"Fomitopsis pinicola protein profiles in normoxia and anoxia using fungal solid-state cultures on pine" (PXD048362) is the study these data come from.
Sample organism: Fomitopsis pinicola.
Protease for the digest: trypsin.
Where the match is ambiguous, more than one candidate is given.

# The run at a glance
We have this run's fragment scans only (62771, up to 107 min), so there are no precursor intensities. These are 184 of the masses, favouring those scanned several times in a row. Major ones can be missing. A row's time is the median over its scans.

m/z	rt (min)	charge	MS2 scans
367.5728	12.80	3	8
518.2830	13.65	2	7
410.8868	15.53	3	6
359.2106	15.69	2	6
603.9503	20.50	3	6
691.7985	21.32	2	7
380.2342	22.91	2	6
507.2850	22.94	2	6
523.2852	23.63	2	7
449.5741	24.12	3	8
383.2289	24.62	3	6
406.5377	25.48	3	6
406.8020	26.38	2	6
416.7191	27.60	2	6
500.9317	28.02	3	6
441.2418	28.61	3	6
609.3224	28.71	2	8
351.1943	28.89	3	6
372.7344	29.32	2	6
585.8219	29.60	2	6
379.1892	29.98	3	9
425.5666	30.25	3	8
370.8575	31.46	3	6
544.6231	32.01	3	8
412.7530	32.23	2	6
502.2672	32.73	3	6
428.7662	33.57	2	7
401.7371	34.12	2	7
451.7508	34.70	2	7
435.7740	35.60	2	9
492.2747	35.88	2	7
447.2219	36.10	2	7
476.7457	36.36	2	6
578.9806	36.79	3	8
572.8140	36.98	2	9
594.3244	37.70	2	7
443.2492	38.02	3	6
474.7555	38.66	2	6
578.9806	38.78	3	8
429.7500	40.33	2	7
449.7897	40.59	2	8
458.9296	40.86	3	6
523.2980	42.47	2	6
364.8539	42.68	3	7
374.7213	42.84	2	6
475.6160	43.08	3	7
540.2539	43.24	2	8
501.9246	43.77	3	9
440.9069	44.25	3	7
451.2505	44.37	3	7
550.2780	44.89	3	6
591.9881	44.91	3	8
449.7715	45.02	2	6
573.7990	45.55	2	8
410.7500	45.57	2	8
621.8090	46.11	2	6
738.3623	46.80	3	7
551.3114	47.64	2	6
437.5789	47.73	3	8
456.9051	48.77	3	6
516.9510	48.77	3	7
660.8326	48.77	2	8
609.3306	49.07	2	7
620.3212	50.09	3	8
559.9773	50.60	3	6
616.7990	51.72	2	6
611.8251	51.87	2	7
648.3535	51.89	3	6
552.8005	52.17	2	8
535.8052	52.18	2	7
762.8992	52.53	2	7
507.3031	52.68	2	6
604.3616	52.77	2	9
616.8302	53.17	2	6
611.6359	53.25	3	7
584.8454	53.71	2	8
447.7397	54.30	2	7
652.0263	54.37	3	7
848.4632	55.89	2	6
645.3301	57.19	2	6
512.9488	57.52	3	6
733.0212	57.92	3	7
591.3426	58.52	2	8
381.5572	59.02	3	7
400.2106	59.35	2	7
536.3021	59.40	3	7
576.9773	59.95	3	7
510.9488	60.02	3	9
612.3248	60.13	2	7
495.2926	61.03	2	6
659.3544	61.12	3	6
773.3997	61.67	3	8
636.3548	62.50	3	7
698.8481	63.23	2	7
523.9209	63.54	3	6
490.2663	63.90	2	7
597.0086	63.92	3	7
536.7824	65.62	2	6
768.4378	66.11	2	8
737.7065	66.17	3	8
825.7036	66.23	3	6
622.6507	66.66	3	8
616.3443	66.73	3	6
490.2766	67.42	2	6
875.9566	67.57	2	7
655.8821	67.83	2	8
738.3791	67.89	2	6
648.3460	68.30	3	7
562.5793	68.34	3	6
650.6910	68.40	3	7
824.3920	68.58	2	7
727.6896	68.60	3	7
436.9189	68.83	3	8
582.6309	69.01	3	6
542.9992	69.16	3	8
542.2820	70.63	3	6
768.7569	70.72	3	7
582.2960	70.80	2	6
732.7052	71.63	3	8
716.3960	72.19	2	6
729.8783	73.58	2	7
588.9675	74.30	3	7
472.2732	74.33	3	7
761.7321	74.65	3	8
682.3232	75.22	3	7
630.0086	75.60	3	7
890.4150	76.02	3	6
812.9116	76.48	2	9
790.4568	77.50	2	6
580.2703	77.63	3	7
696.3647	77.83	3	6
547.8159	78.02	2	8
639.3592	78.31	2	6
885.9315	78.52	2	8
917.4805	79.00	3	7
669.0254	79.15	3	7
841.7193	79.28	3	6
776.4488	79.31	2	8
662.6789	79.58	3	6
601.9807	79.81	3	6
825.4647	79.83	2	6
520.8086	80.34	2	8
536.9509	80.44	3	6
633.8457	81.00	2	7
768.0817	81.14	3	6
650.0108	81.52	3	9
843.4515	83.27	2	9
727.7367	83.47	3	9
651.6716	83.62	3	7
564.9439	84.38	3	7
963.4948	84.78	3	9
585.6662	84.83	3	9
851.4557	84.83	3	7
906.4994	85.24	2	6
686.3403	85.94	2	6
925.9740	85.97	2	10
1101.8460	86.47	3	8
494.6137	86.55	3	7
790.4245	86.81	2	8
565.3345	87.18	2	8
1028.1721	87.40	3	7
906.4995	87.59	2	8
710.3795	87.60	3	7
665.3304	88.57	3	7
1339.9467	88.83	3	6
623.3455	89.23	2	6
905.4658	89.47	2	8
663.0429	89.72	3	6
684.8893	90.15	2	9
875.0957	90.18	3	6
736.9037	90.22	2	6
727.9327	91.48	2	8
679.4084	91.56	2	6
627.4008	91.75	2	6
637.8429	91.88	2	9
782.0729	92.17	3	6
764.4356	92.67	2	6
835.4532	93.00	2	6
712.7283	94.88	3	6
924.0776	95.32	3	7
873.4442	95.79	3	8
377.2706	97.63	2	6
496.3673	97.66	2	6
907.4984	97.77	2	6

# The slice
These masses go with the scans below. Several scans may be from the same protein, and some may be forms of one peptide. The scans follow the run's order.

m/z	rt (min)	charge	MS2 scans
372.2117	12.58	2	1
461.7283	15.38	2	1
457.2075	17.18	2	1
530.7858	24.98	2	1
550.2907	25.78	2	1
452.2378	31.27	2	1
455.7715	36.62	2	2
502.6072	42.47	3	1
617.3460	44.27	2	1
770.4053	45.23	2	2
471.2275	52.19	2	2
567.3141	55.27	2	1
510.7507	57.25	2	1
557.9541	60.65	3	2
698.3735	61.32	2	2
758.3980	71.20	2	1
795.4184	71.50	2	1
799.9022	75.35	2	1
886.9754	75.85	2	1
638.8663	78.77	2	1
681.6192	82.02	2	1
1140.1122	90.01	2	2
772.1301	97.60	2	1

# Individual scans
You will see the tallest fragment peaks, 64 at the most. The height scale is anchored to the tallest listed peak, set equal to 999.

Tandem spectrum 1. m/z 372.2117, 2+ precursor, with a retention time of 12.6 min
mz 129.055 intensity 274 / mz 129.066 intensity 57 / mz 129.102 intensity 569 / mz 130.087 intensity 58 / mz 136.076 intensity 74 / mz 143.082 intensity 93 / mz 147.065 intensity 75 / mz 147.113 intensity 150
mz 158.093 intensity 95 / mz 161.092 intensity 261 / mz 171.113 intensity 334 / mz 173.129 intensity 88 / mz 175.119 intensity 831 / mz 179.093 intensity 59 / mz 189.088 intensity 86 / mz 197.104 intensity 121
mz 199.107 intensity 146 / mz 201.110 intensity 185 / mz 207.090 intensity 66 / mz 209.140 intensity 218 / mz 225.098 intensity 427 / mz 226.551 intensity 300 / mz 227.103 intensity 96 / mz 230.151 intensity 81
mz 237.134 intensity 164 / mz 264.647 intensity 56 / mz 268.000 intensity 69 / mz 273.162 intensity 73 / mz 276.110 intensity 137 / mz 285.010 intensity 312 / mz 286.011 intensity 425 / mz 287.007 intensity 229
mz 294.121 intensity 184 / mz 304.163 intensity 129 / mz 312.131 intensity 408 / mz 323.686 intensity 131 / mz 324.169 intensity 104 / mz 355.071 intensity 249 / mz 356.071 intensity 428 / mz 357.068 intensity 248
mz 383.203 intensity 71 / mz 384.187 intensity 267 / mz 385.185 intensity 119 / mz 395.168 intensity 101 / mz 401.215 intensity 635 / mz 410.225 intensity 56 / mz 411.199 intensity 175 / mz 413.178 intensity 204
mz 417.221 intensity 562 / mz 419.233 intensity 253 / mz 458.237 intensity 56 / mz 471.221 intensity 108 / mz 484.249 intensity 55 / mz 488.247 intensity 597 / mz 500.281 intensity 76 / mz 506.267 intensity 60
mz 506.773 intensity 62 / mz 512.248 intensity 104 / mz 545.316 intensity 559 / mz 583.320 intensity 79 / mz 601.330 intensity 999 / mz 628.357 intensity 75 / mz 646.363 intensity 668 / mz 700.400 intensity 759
Putative peptide: not identified
Several fragments fit a peptide of similar m/z: TSSHVLSPER/3 at m/z 371.53, with 175.12 (y1); 189.09 (b2); 304.16 (y2); 401.22 (y3); 413.18 (b4); 488.25 (y4); 512.25 (b5); 601.33 (y5); 700.40 (y6)

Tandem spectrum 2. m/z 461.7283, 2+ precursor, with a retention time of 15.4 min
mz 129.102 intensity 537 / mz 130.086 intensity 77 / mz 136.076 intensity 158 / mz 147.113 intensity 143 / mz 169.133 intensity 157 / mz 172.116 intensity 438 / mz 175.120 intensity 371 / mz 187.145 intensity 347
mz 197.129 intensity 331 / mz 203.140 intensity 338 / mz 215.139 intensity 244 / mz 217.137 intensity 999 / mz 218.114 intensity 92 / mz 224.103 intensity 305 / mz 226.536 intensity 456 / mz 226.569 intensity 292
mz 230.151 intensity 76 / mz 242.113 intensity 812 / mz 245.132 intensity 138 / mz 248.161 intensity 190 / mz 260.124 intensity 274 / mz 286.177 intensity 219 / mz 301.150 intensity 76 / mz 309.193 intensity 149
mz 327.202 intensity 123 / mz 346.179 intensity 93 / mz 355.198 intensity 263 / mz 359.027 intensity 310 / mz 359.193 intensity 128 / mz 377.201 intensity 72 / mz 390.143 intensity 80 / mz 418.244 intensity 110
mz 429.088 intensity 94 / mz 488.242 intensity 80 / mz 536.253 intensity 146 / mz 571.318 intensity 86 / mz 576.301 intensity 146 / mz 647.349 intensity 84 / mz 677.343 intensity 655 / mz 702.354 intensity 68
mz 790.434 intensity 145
Putative peptide: no reliable match

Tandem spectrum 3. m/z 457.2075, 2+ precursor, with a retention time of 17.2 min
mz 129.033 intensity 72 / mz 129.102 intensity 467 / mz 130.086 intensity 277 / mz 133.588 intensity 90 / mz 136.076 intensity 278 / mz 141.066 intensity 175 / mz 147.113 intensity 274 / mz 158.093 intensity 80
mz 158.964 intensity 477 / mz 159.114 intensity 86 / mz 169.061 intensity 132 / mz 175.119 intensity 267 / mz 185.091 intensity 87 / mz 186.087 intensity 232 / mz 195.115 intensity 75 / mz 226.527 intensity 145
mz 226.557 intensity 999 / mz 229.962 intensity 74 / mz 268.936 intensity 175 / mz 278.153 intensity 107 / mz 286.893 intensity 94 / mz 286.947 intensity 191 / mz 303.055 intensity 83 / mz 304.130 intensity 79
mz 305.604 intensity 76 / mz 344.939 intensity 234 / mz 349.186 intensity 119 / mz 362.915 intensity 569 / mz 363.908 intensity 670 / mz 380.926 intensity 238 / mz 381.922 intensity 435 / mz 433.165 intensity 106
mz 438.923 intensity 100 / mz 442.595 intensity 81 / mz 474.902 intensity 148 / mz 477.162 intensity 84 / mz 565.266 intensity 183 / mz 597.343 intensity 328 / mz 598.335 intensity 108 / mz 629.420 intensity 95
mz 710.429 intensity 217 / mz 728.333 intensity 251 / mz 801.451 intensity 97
Putative peptide: ANYDTAMK, 0.99
Protein: Endoplasmic reticulum protein (FOMPIDRAFT_1024353, S8FBZ7, Fomitopsis schrenkii)
Peak annotations: 129.10 (y1-H2O); 136.08 (immonium Y); 130.09 (y1-NH3); 147.11 (y1); 728.33 (y6); 186.09 (b2); 565.27 (y5); 169.06 (b2-NH3); 349.19 (y3); 278.15 (y2); 158.09 (a2); 304.13 (internal-TAM)

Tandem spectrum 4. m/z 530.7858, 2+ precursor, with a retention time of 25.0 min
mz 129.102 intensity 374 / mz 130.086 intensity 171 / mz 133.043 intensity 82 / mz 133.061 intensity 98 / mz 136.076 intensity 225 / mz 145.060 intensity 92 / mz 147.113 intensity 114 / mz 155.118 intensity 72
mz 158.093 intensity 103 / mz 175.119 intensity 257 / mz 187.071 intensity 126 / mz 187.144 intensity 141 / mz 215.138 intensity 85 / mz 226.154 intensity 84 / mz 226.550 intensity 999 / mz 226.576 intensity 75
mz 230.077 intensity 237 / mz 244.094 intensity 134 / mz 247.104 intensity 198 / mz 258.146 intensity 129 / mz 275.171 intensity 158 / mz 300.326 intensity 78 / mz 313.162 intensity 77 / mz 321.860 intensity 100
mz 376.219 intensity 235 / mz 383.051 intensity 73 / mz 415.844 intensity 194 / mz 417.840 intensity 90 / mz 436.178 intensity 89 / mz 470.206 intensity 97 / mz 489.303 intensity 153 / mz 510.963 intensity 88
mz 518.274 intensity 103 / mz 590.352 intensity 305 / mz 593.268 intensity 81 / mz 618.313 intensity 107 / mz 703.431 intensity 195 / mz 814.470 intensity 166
Putative peptide: GGDQLTLTQK, 0.99
Protein: Ubiquitin thioesterase OTU (FOMPIDRAFT_1154771, S8ET30, Fomitopsis schrenkii)
Peak annotations: 129.10 (y1-H2O); 590.35 (y5); 230.08 (b3); 376.22 (y3); 703.43 (y6); 130.09 (y1-NH3); 814.47 (y7-NH3); 275.17 (y2); 489.30 (y4); 258.15 (y2-NH3); 147.11 (y1)

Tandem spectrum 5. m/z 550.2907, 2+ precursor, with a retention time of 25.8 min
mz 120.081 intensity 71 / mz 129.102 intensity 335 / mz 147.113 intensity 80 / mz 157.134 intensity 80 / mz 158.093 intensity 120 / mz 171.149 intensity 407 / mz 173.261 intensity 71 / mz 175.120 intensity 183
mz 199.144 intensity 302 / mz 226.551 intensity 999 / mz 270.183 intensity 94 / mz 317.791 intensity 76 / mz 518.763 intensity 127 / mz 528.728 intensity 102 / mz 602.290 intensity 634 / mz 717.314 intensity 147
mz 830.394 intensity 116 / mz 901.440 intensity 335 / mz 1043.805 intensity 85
Putative peptide: VVAIDPNESR, 0.99
Protein: Uncharacterized protein (FOMPIDRAFT_1164416, S8FLH8, Fomitopsis schrenkii)
Peak annotations: 602.29 (y5); 171.15 (a2); 901.44 (y8); 199.14 (b2); 175.12 (y1); 717.31 (y6); 158.09 (y1-NH3); 830.39 (y7); 270.18 (b3)

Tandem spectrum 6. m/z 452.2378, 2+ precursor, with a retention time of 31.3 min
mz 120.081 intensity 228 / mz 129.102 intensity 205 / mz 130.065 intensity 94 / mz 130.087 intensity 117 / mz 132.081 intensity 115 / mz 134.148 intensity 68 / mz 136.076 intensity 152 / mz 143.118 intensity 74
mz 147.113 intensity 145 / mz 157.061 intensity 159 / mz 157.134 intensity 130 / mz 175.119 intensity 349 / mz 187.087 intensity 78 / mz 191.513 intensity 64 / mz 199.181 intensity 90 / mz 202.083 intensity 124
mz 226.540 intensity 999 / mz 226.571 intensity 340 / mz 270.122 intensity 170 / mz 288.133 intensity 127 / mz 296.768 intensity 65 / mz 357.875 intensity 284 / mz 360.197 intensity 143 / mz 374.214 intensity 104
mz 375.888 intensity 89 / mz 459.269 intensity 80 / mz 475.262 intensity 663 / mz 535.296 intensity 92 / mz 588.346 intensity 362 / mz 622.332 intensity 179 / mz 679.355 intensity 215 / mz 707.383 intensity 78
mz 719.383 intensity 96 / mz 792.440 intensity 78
Putative peptide: unidentified

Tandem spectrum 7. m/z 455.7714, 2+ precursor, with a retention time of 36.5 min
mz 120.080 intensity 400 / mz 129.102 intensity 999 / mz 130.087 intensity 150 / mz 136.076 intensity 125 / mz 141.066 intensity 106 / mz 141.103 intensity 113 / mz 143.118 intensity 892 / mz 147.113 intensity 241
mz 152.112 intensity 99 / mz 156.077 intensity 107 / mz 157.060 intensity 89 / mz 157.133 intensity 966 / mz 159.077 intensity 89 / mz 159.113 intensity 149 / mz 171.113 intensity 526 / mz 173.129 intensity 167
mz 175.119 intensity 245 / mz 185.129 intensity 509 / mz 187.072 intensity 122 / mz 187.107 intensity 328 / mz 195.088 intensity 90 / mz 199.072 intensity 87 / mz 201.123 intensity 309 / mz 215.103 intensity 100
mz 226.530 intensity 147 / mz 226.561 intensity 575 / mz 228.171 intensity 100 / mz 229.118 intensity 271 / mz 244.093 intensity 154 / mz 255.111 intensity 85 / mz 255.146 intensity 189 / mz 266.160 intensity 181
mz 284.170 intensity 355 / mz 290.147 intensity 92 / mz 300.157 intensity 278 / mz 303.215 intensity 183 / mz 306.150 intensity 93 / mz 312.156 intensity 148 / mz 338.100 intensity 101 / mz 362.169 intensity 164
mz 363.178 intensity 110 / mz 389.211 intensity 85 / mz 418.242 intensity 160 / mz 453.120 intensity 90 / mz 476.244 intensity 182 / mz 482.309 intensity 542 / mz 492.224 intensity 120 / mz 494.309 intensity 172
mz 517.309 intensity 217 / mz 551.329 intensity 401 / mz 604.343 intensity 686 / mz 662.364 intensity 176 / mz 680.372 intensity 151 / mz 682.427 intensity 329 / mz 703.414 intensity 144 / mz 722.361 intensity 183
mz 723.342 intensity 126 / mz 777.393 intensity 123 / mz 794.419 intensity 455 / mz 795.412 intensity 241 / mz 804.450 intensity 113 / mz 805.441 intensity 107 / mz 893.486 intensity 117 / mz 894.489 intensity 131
Putative peptide: VETVPIPR, 0.90
Protein: Uncharacterized protein (FOMPIDRAFT_1164416, S8FLH8, Fomitopsis schrenkii)
Peak annotations: 482.31 (y4); 682.43 (y6); 201.12 (a2); 229.12 (b2); 175.12 (y1); 255.15 (y2-NH3); 312.16 (b3-H2O)
Likely co-fragmented peptide: VAIADVNEGPLHK/3 at m/z 454.92, with 147.11 (y1); 171.11 (b2); 284.17 (y2); 494.31 (y4); 551.33 (y5); 680.37 (y6); 794.42 (y7); 893.49 (y8)

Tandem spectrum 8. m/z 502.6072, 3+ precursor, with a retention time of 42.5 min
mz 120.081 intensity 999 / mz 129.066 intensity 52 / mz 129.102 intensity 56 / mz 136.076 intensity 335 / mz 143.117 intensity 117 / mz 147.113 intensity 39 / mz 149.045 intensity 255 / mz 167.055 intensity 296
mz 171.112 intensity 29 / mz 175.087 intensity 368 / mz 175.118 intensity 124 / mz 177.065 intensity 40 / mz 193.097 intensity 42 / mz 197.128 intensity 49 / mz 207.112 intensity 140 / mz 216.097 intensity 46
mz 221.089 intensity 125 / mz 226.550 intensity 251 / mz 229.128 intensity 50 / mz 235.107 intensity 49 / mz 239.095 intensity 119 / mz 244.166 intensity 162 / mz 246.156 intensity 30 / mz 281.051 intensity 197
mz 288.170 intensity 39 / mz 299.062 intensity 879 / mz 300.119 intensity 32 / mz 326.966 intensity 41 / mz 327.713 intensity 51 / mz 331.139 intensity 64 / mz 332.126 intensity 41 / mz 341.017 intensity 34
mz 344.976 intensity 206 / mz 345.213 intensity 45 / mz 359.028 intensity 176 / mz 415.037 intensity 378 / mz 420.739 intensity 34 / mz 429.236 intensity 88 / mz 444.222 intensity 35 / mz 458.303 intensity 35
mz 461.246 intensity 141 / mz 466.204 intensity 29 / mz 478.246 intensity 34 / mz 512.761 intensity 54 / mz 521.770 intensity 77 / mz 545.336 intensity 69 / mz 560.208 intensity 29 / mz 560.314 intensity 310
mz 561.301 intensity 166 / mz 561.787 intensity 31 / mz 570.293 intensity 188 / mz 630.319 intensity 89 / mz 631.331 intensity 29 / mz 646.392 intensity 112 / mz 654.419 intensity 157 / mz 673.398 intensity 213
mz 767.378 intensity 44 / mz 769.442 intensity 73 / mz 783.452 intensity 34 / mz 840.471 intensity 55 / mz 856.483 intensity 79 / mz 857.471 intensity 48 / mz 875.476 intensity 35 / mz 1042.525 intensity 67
Putative peptide: GIAAIEAIHPSAAER, 0.90
Protein: Kynurenine 3-monooxygenase (BNA4, A0A165P3A0, Daedalea quercina)
Peak annotations: 175.12 (y1); 143.12 (a2); 630.32 (y6); 767.38 (y7); 171.11 (b2)
Likely co-fragmented peptide: YGFPSDGHTSVLAR/3 at m/z 502.92, with 246.16 (y2); 545.34 (y5); 646.39 (y6); 783.45 (y7); 840.47 (y8); 1042.53 (y10)

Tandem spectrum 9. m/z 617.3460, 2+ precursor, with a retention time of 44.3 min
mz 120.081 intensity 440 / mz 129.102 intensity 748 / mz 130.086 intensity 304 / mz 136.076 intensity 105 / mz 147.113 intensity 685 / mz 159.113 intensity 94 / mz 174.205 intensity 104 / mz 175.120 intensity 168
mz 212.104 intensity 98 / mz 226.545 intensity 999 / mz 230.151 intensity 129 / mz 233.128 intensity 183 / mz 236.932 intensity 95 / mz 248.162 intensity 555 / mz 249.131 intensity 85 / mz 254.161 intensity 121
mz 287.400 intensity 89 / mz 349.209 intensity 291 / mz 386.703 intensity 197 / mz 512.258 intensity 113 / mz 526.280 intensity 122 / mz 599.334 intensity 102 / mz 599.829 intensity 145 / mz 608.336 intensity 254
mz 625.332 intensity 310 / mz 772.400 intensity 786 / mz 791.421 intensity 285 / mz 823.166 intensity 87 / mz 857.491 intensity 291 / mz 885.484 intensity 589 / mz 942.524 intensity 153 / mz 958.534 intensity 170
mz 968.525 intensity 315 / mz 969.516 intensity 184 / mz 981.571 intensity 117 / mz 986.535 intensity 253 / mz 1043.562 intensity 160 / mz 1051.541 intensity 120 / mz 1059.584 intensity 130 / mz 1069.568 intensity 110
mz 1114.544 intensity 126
Putative peptide: unidentified

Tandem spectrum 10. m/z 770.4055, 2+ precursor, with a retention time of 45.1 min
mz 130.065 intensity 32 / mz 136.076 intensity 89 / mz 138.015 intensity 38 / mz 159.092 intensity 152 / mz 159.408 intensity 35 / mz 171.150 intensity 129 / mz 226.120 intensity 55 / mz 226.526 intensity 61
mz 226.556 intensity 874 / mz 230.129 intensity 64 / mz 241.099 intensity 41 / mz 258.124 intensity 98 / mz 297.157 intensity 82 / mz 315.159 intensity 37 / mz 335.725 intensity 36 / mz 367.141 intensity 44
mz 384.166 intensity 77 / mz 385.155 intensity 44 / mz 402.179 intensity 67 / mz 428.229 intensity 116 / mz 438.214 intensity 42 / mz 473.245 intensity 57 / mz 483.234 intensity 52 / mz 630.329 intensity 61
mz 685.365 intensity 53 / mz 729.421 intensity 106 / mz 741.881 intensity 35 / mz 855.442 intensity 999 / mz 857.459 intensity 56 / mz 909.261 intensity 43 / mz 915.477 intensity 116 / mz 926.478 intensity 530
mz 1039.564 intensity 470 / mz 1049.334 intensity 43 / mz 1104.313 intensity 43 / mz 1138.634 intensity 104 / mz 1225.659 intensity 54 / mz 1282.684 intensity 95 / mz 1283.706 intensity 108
Putative peptide: WAGSVIAPQGAAAGGAR, 0.90
Protein: Endoplasmic reticulum protein (FOMPIDRAFT_1024353, S8FBZ7, Fomitopsis schrenkii)
Peak annotations: 855.44 (y10); 926.48 (y11); 1039.56 (y12); 159.09 (immonium W); 428.23 (y10^2+); 1138.63 (y13); 258.12 (b2); 1282.68 (y15); 297.16 (internal-APQ); 384.17 (b4-H2O); 402.18 (b4); 230.13 (a2); 630.33 (y8); 226.12 (internal-PQ); 1225.66 (y14); 685.37 (b7); 483.23 (b5-H2O)

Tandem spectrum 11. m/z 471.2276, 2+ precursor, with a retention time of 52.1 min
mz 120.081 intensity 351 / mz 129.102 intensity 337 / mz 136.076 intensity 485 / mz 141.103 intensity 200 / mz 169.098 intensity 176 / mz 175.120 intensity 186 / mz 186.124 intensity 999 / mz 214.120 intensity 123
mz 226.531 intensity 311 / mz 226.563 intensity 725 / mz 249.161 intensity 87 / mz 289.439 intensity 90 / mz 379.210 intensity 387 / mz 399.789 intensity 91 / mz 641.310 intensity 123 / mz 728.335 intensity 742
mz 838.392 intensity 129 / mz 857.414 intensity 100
Putative peptide: NVSFDFGR, 0.99
Protein: Uncharacterized protein (FOMPIDRAFT_1164416, S8FLH8, Fomitopsis schrenkii)
Peak annotations: 186.12 (a2); 728.34 (y6); 379.21 (y3); 120.08 (immonium F); 175.12 (y1); 641.31 (y5); 214.12 (b2)

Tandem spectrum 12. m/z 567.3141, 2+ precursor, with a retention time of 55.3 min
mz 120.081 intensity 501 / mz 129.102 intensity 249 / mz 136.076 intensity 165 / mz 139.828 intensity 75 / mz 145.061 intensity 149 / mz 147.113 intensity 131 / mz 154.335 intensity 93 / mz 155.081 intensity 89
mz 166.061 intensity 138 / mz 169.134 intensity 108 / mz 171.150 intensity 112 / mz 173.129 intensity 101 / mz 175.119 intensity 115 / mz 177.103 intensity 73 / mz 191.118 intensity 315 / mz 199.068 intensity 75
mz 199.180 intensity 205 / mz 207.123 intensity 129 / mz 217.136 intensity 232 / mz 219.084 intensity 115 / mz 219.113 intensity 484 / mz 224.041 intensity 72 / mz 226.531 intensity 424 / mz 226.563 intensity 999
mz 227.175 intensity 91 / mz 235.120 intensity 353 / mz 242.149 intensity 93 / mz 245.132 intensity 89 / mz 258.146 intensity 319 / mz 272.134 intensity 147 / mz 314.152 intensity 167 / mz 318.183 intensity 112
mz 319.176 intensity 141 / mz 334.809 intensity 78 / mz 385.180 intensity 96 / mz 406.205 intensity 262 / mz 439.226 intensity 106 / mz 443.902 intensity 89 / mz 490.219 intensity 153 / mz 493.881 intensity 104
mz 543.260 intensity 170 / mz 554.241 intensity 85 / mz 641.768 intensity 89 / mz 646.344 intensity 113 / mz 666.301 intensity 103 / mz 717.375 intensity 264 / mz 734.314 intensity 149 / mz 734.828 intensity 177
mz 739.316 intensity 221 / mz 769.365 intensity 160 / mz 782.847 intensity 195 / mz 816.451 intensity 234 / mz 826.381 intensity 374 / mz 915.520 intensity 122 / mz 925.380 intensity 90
Putative peptide: AFVVAAIDEAK, 0.99
Protein: Uncharacterized protein (FOMPIDRAFT_1164416, S8FLH8, Fomitopsis schrenkii)
Peak annotations: 120.08 (immonium F); 219.11 (b2); 191.12 (a2); 717.38 (y7); 129.10 (y1-H2O); 816.45 (y8); 147.11 (y1); 915.52 (y9); 646.34 (y6); 318.18 (b3); 242.15 (internal-VAA)

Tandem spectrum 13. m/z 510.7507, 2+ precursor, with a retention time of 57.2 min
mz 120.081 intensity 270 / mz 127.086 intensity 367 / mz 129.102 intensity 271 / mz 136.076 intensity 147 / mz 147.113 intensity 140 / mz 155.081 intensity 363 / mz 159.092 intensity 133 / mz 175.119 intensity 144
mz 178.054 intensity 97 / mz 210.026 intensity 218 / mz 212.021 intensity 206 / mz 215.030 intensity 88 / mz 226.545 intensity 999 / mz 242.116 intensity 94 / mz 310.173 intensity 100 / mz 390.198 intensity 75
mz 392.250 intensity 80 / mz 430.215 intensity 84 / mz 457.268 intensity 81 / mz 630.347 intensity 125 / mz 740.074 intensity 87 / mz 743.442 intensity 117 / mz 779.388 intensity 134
Putative peptide: GPSPWWYK, 0.98
Protein: Endoplasmic reticulum protein (FOMPIDRAFT_1024353, S8FBZ7, Fomitopsis schrenkii)
Peak annotations: 127.09 (a2); 155.08 (b2); 129.10 (y1-H2O); 136.08 (immonium Y); 147.11 (y1); 779.39 (y5); 159.09 (immonium W); 310.17 (y2); 242.12 (b3); 390.20 (y5^2+)

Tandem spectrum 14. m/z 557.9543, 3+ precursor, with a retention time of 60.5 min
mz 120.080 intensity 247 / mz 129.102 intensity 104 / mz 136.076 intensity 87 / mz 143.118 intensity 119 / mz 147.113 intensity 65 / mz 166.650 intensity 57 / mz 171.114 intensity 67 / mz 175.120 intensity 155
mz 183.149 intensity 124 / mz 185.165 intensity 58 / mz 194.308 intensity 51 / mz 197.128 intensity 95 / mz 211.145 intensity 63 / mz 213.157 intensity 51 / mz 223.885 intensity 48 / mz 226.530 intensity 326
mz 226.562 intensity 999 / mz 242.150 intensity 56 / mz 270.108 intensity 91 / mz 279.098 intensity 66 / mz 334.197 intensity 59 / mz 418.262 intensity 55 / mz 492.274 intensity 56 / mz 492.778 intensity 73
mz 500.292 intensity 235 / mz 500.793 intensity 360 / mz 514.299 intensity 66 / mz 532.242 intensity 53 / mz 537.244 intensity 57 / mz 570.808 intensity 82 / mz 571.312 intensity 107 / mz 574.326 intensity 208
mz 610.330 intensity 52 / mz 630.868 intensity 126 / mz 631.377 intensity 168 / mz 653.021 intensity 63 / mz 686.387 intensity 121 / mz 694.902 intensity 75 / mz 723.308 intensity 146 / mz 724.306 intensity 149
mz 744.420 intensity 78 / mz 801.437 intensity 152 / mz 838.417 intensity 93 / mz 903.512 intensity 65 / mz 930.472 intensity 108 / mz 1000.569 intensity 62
Putative peptide: GPDYVPLEGGYLVHR, 0.90
Protein: Ubiquitin thioesterase OTU (FOMPIDRAFT_1154771, S8ET30, Fomitopsis schrenkii)
Peak annotations: 175.12 (y1); 801.44 (y7); 930.47 (y8); 571.31 (y10^2+ isotope); 270.11 (b3); 136.08 (immonium Y); 570.81 (y10^2+); 744.42 (y6); 532.24 (b5)

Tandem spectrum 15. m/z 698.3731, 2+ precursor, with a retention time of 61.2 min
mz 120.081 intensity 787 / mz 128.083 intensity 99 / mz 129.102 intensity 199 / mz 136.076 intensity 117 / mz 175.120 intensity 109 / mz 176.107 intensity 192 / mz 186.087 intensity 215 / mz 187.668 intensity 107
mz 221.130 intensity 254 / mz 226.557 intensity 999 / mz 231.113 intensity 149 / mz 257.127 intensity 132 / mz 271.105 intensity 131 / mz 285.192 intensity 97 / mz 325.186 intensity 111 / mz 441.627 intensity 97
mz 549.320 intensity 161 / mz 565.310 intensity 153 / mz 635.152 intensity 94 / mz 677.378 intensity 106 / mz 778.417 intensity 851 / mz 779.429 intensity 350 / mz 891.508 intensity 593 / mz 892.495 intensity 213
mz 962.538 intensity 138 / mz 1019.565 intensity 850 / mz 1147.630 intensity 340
Putative peptide: FTQGAITQLNFR, 0.99
Protein: Endoplasmic reticulum protein (FOMPIDRAFT_1024353, S8FBZ7, Fomitopsis schrenkii)
Peak annotations: 778.42 (y6); 1019.57 (y9); 120.08 (immonium F); 891.51 (y7); 1147.63 (y10); 221.13 (a2); 186.09 (internal-QG); 549.32 (y4); 565.31 (y10-H2O^2+); 231.11 (b2-H2O); 962.54 (y8); 257.13 (internal-QGA); 175.12 (y1); 677.38 (y5)

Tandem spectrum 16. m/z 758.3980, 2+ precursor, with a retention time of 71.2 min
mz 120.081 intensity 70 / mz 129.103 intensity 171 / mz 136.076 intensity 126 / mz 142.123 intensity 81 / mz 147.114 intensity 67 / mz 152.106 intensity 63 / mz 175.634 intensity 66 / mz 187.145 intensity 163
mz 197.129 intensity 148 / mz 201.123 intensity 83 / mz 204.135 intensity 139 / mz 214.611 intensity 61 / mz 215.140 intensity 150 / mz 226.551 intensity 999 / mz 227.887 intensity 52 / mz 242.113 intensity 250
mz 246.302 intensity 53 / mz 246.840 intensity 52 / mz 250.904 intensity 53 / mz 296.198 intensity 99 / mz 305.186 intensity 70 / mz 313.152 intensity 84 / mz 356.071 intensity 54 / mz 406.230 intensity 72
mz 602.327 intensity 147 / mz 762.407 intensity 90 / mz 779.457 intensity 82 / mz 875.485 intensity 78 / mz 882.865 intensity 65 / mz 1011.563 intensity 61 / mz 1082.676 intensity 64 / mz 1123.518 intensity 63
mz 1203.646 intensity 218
Putative peptide: SPGAPPMLLQVYDK, 0.60
Protein: Endoplasmic reticulum protein (FOMPIDRAFT_1024353, S8FBZ7, Fomitopsis schrenkii), if the peptide is right
Peak annotations: 242.11 (b3); 1203.65 (y10); 129.10 (y1-H2O); 602.33 (y10^2+); 136.08 (immonium Y); 313.15 (b4); 147.11 (y1)

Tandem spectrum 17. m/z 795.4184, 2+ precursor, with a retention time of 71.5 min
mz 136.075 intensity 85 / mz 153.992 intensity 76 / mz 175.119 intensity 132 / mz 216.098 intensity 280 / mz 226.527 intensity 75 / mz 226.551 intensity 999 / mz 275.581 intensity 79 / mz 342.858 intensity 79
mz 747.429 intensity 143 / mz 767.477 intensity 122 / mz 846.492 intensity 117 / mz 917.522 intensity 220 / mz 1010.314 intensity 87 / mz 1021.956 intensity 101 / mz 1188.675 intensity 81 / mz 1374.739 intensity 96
Putative peptide: SQADGTLAVTFPNIR, 0.90
Protein: Peptidase S9 prolyl oligopeptidase catalytic domain-containing protein (FOMPIDRAFT_1029615, S8EA37, Fomitopsis schrenkii)
Peak annotations: 216.10 (b2); 917.52 (y8); 175.12 (y1); 846.49 (y7); 1374.74 (y13); 1188.68 (y11)

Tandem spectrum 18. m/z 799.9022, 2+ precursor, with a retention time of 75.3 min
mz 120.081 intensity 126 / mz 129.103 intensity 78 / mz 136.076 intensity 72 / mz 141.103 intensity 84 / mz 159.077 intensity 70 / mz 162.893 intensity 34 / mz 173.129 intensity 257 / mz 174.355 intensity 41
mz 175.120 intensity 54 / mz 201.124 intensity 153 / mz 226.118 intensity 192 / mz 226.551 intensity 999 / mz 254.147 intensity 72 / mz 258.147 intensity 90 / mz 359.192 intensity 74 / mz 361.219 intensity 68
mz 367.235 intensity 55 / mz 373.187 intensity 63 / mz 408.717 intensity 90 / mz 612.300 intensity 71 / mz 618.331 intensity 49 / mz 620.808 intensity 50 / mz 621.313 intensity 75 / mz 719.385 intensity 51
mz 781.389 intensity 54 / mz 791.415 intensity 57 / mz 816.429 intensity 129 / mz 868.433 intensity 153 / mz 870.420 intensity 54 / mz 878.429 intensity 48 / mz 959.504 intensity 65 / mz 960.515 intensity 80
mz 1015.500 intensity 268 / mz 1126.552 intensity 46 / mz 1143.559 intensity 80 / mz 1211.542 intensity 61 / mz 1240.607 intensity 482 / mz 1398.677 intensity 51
Putative peptide: SLGTPQFSYAWVSR, 0.99
Protein: Endoplasmic reticulum protein (FOMPIDRAFT_1024353, S8FBZ7, Fomitopsis schrenkii)
Peak annotations: 1240.61 (y10); 1015.50 (y8); 173.13 (a2); 226.12 (internal-PQ); 201.12 (b2); 868.43 (y7); 120.08 (immonium F); 258.15 (b3); 1143.56 (y9); 621.31 (y10^2+ isotope); 359.19 (b4); 136.08 (immonium Y); 612.30 (y10-NH3^2+); 159.08 (internal-GT); 361.22 (y3); 373.19 (internal-PQF); 175.12 (y1); 781.39 (y6); 1398.68 (y12); 620.81 (y10^2+); 618.33 (y5)

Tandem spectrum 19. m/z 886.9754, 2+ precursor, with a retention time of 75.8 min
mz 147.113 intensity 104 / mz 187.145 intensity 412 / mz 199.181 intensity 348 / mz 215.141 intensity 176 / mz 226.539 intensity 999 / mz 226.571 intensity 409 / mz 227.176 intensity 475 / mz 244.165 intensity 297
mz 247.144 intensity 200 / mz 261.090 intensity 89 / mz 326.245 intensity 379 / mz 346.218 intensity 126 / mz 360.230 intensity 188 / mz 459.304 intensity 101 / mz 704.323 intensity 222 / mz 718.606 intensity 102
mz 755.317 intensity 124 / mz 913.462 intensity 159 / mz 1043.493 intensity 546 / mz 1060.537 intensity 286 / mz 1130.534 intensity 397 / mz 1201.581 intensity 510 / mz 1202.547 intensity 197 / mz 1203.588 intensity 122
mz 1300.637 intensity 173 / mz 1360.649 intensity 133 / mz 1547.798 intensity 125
Putative peptide: IIVFVASPLEGQGADEK, 0.99
Protein: VWFA domain-containing protein (FOMPIDRAFT_1025962, S8DUU1, Fomitopsis schrenkii)
Peak annotations: 1043.49 (y10); 1201.58 (y12); 227.18 (b2); 1130.53 (y11); 326.25 (b3); 199.18 (a2); 704.32 (y7); 247.14 (internal-VF); 360.23 (internal-IVF); 1300.64 (y13); 147.11 (y1)

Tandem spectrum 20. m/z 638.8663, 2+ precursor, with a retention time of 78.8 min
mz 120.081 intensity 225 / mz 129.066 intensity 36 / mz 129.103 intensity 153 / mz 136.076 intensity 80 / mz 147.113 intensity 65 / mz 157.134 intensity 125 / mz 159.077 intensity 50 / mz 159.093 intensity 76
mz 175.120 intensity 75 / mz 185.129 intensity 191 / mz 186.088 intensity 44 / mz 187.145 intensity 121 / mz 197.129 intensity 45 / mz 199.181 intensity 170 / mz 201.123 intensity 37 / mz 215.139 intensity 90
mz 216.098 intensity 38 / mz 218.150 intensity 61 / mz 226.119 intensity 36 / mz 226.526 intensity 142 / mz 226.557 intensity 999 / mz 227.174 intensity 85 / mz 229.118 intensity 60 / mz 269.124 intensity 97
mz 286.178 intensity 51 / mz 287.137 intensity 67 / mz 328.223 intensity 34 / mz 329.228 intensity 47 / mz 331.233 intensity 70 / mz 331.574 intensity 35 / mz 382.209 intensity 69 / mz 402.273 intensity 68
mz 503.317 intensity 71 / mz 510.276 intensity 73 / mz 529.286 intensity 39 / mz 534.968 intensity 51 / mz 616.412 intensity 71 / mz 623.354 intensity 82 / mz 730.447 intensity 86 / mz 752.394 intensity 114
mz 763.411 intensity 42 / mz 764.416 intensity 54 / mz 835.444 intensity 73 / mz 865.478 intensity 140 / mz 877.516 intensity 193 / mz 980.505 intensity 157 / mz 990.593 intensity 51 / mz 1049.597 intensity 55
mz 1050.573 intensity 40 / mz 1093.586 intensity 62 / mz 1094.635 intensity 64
Putative peptide: AGGTLFNLTALAK, 0.99
Protein: Uncharacterized protein (FOMPIDRAFT_1164416, S8FLH8, Fomitopsis schrenkii)
Peak annotations: 120.08 (immonium F); 877.52 (y8); 129.10 (y1-H2O); 269.12 (b4-H2O); 730.45 (y7); 503.32 (y5); 616.41 (y6); 331.23 (y3); 382.21 (b5-H2O); 402.27 (y4); 287.14 (b4); 147.11 (y1); 218.15 (y2); 990.59 (y9); 286.18 (internal-LTA); 186.09 (b3); 529.29 (b6-H2O); 216.10 (internal-GGT); 201.12 (y2-NH3); 129.07 (b2)
Likely co-fragmented peptide: LALDLEIATYR/2 at m/z 639.36, with 175.12 (y1); 185.13 (b2); 623.35 (y5); 752.39 (y6); 865.48 (y7); 980.51 (y8); 1093.59 (y9)

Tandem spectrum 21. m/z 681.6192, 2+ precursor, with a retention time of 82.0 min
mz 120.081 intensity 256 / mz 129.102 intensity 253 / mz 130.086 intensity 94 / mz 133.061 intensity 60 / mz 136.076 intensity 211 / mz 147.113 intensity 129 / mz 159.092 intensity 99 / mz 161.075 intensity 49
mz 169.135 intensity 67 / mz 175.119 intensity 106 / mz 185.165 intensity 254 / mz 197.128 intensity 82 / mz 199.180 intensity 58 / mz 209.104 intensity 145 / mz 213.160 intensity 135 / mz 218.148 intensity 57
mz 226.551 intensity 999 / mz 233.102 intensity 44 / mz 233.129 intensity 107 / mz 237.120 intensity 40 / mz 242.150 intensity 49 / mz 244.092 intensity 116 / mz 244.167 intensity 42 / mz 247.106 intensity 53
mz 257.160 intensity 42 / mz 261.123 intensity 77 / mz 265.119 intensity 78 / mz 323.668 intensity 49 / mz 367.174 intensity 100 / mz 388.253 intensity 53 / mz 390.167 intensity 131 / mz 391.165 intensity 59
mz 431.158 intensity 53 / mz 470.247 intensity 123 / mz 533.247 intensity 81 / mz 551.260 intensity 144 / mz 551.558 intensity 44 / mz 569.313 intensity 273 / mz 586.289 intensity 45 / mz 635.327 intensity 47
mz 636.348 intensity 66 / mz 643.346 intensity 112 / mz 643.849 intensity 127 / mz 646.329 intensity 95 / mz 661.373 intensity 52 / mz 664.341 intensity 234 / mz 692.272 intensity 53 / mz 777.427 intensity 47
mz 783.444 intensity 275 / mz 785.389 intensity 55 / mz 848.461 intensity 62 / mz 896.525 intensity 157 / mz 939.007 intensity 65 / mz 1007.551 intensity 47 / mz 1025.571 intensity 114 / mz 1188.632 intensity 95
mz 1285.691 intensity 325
Putative peptide: unassigned
Several fragments fit a peptide of similar m/z: VLDQFGVPYELTIVSAHR/3 at m/z 682.03, with 175.12 (y1); 213.16 (b2); 470.25 (y4); 569.31 (y5); 783.44 (y7); 896.53 (y8); 1025.57 (y9); 1188.63 (y10); 1285.69 (y11)

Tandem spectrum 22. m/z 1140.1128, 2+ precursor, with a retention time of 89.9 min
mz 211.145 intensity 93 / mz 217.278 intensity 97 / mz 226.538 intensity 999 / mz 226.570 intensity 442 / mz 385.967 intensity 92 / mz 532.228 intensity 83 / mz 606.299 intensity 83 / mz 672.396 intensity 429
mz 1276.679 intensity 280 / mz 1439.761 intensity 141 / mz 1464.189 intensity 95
Putative peptide: LSPLLTGSAYPSSSFVPESVLK, 0.60
Protein: Uncharacterized protein (FOMPIDRAFT_1164416, S8FLH8, Fomitopsis schrenkii), if the peptide is right
Peak annotations: 672.40 (y6); 1276.68 (y12); 1439.76 (y13)

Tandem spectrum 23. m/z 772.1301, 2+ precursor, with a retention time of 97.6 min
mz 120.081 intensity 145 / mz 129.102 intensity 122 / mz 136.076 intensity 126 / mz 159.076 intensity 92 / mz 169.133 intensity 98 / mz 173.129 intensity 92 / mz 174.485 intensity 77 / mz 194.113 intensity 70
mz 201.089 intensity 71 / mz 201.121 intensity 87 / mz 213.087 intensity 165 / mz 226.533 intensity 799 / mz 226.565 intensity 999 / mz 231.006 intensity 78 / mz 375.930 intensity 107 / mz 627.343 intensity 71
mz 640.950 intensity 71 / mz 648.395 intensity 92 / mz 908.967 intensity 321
Putative peptide: not identified

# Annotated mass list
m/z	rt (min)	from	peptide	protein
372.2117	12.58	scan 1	unlabelled	-
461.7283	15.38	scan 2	unlabelled	-
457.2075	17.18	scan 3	ANYDTAMK	Endoplasmic reticulum protein (S8FBZ7)
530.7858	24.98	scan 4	GGDQLTLTQK	Ubiquitin thioesterase OTU (S8ET30)
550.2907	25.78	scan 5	VVAIDPNESR	Uncharacterized protein (S8FLH8)
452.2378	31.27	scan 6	unlabelled	-
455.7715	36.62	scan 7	VETVPIPR	Uncharacterized protein (S8FLH8)
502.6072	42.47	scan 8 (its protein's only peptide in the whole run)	GIAAIEAIHPSAAER	BNA4 (rests on one peptide)
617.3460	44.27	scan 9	unlabelled	-
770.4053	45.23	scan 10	WAGSVIAPQGAAAGGAR	Endoplasmic reticulum protein (S8FBZ7)
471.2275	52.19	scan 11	NVSFDFGR	Uncharacterized protein (S8FLH8)
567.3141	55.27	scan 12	AFVVAAIDEAK	Uncharacterized protein (S8FLH8)
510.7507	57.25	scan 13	GPSPWWYK	Endoplasmic reticulum protein (S8FBZ7)
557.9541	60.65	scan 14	GPDYVPLEGGYLVHR	Ubiquitin thioesterase OTU (S8ET30)
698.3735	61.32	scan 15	FTQGAITQLNFR	Endoplasmic reticulum protein (S8FBZ7)
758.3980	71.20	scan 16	SPGAPPMLLQVYDK (uncertain)	Endoplasmic reticulum protein (S8FBZ7), if the peptide is right
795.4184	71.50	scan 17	SQADGTLAVTFPNIR	Peptidase S9 prolyl oligopeptidase catalytic domain-containing protein (S8EA37)
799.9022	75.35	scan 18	SLGTPQFSYAWVSR	Endoplasmic reticulum protein (S8FBZ7)
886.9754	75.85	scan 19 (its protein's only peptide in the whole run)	IIVFVASPLEGQGADEK	VWFA domain-containing protein (S8DUU1) (rests on one peptide)
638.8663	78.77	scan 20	AGGTLFNLTALAK	Uncharacterized protein (S8FLH8)
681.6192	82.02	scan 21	unlabelled	-
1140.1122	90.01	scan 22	LSPLLTGSAYPSSSFVPESVLK (uncertain)	Uncharacterized protein (S8FLH8), if the peptide is right
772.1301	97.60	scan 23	unlabelled	-

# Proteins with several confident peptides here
- Scans 3, 10, 13, 15 and 18: 5 peptides of Endoplasmic reticulum protein (FOMPIDRAFT_1024353, S8FBZ7, Fomitopsis schrenkii). These scans cover residues 32-39, 56-69, 146-153, 196-207 and 235-251 of its 253 residues. Scan 16 may belong here too.
- Scans 4 and 14: 2 peptides of Ubiquitin thioesterase OTU (FOMPIDRAFT_1154771, S8ET30, Fomitopsis schrenkii). These scans cover residues 68-77 and 119-133 of its 334 residues.
- Scans 5, 7, 11, 12 and 20: 5 peptides of Uncharacterized protein (FOMPIDRAFT_1164416, S8FLH8, Fomitopsis schrenkii). These scans cover residues 23-30, 147-159, 268-277, 297-307 and 367-374 of its 435 residues. Scan 22 may belong here too.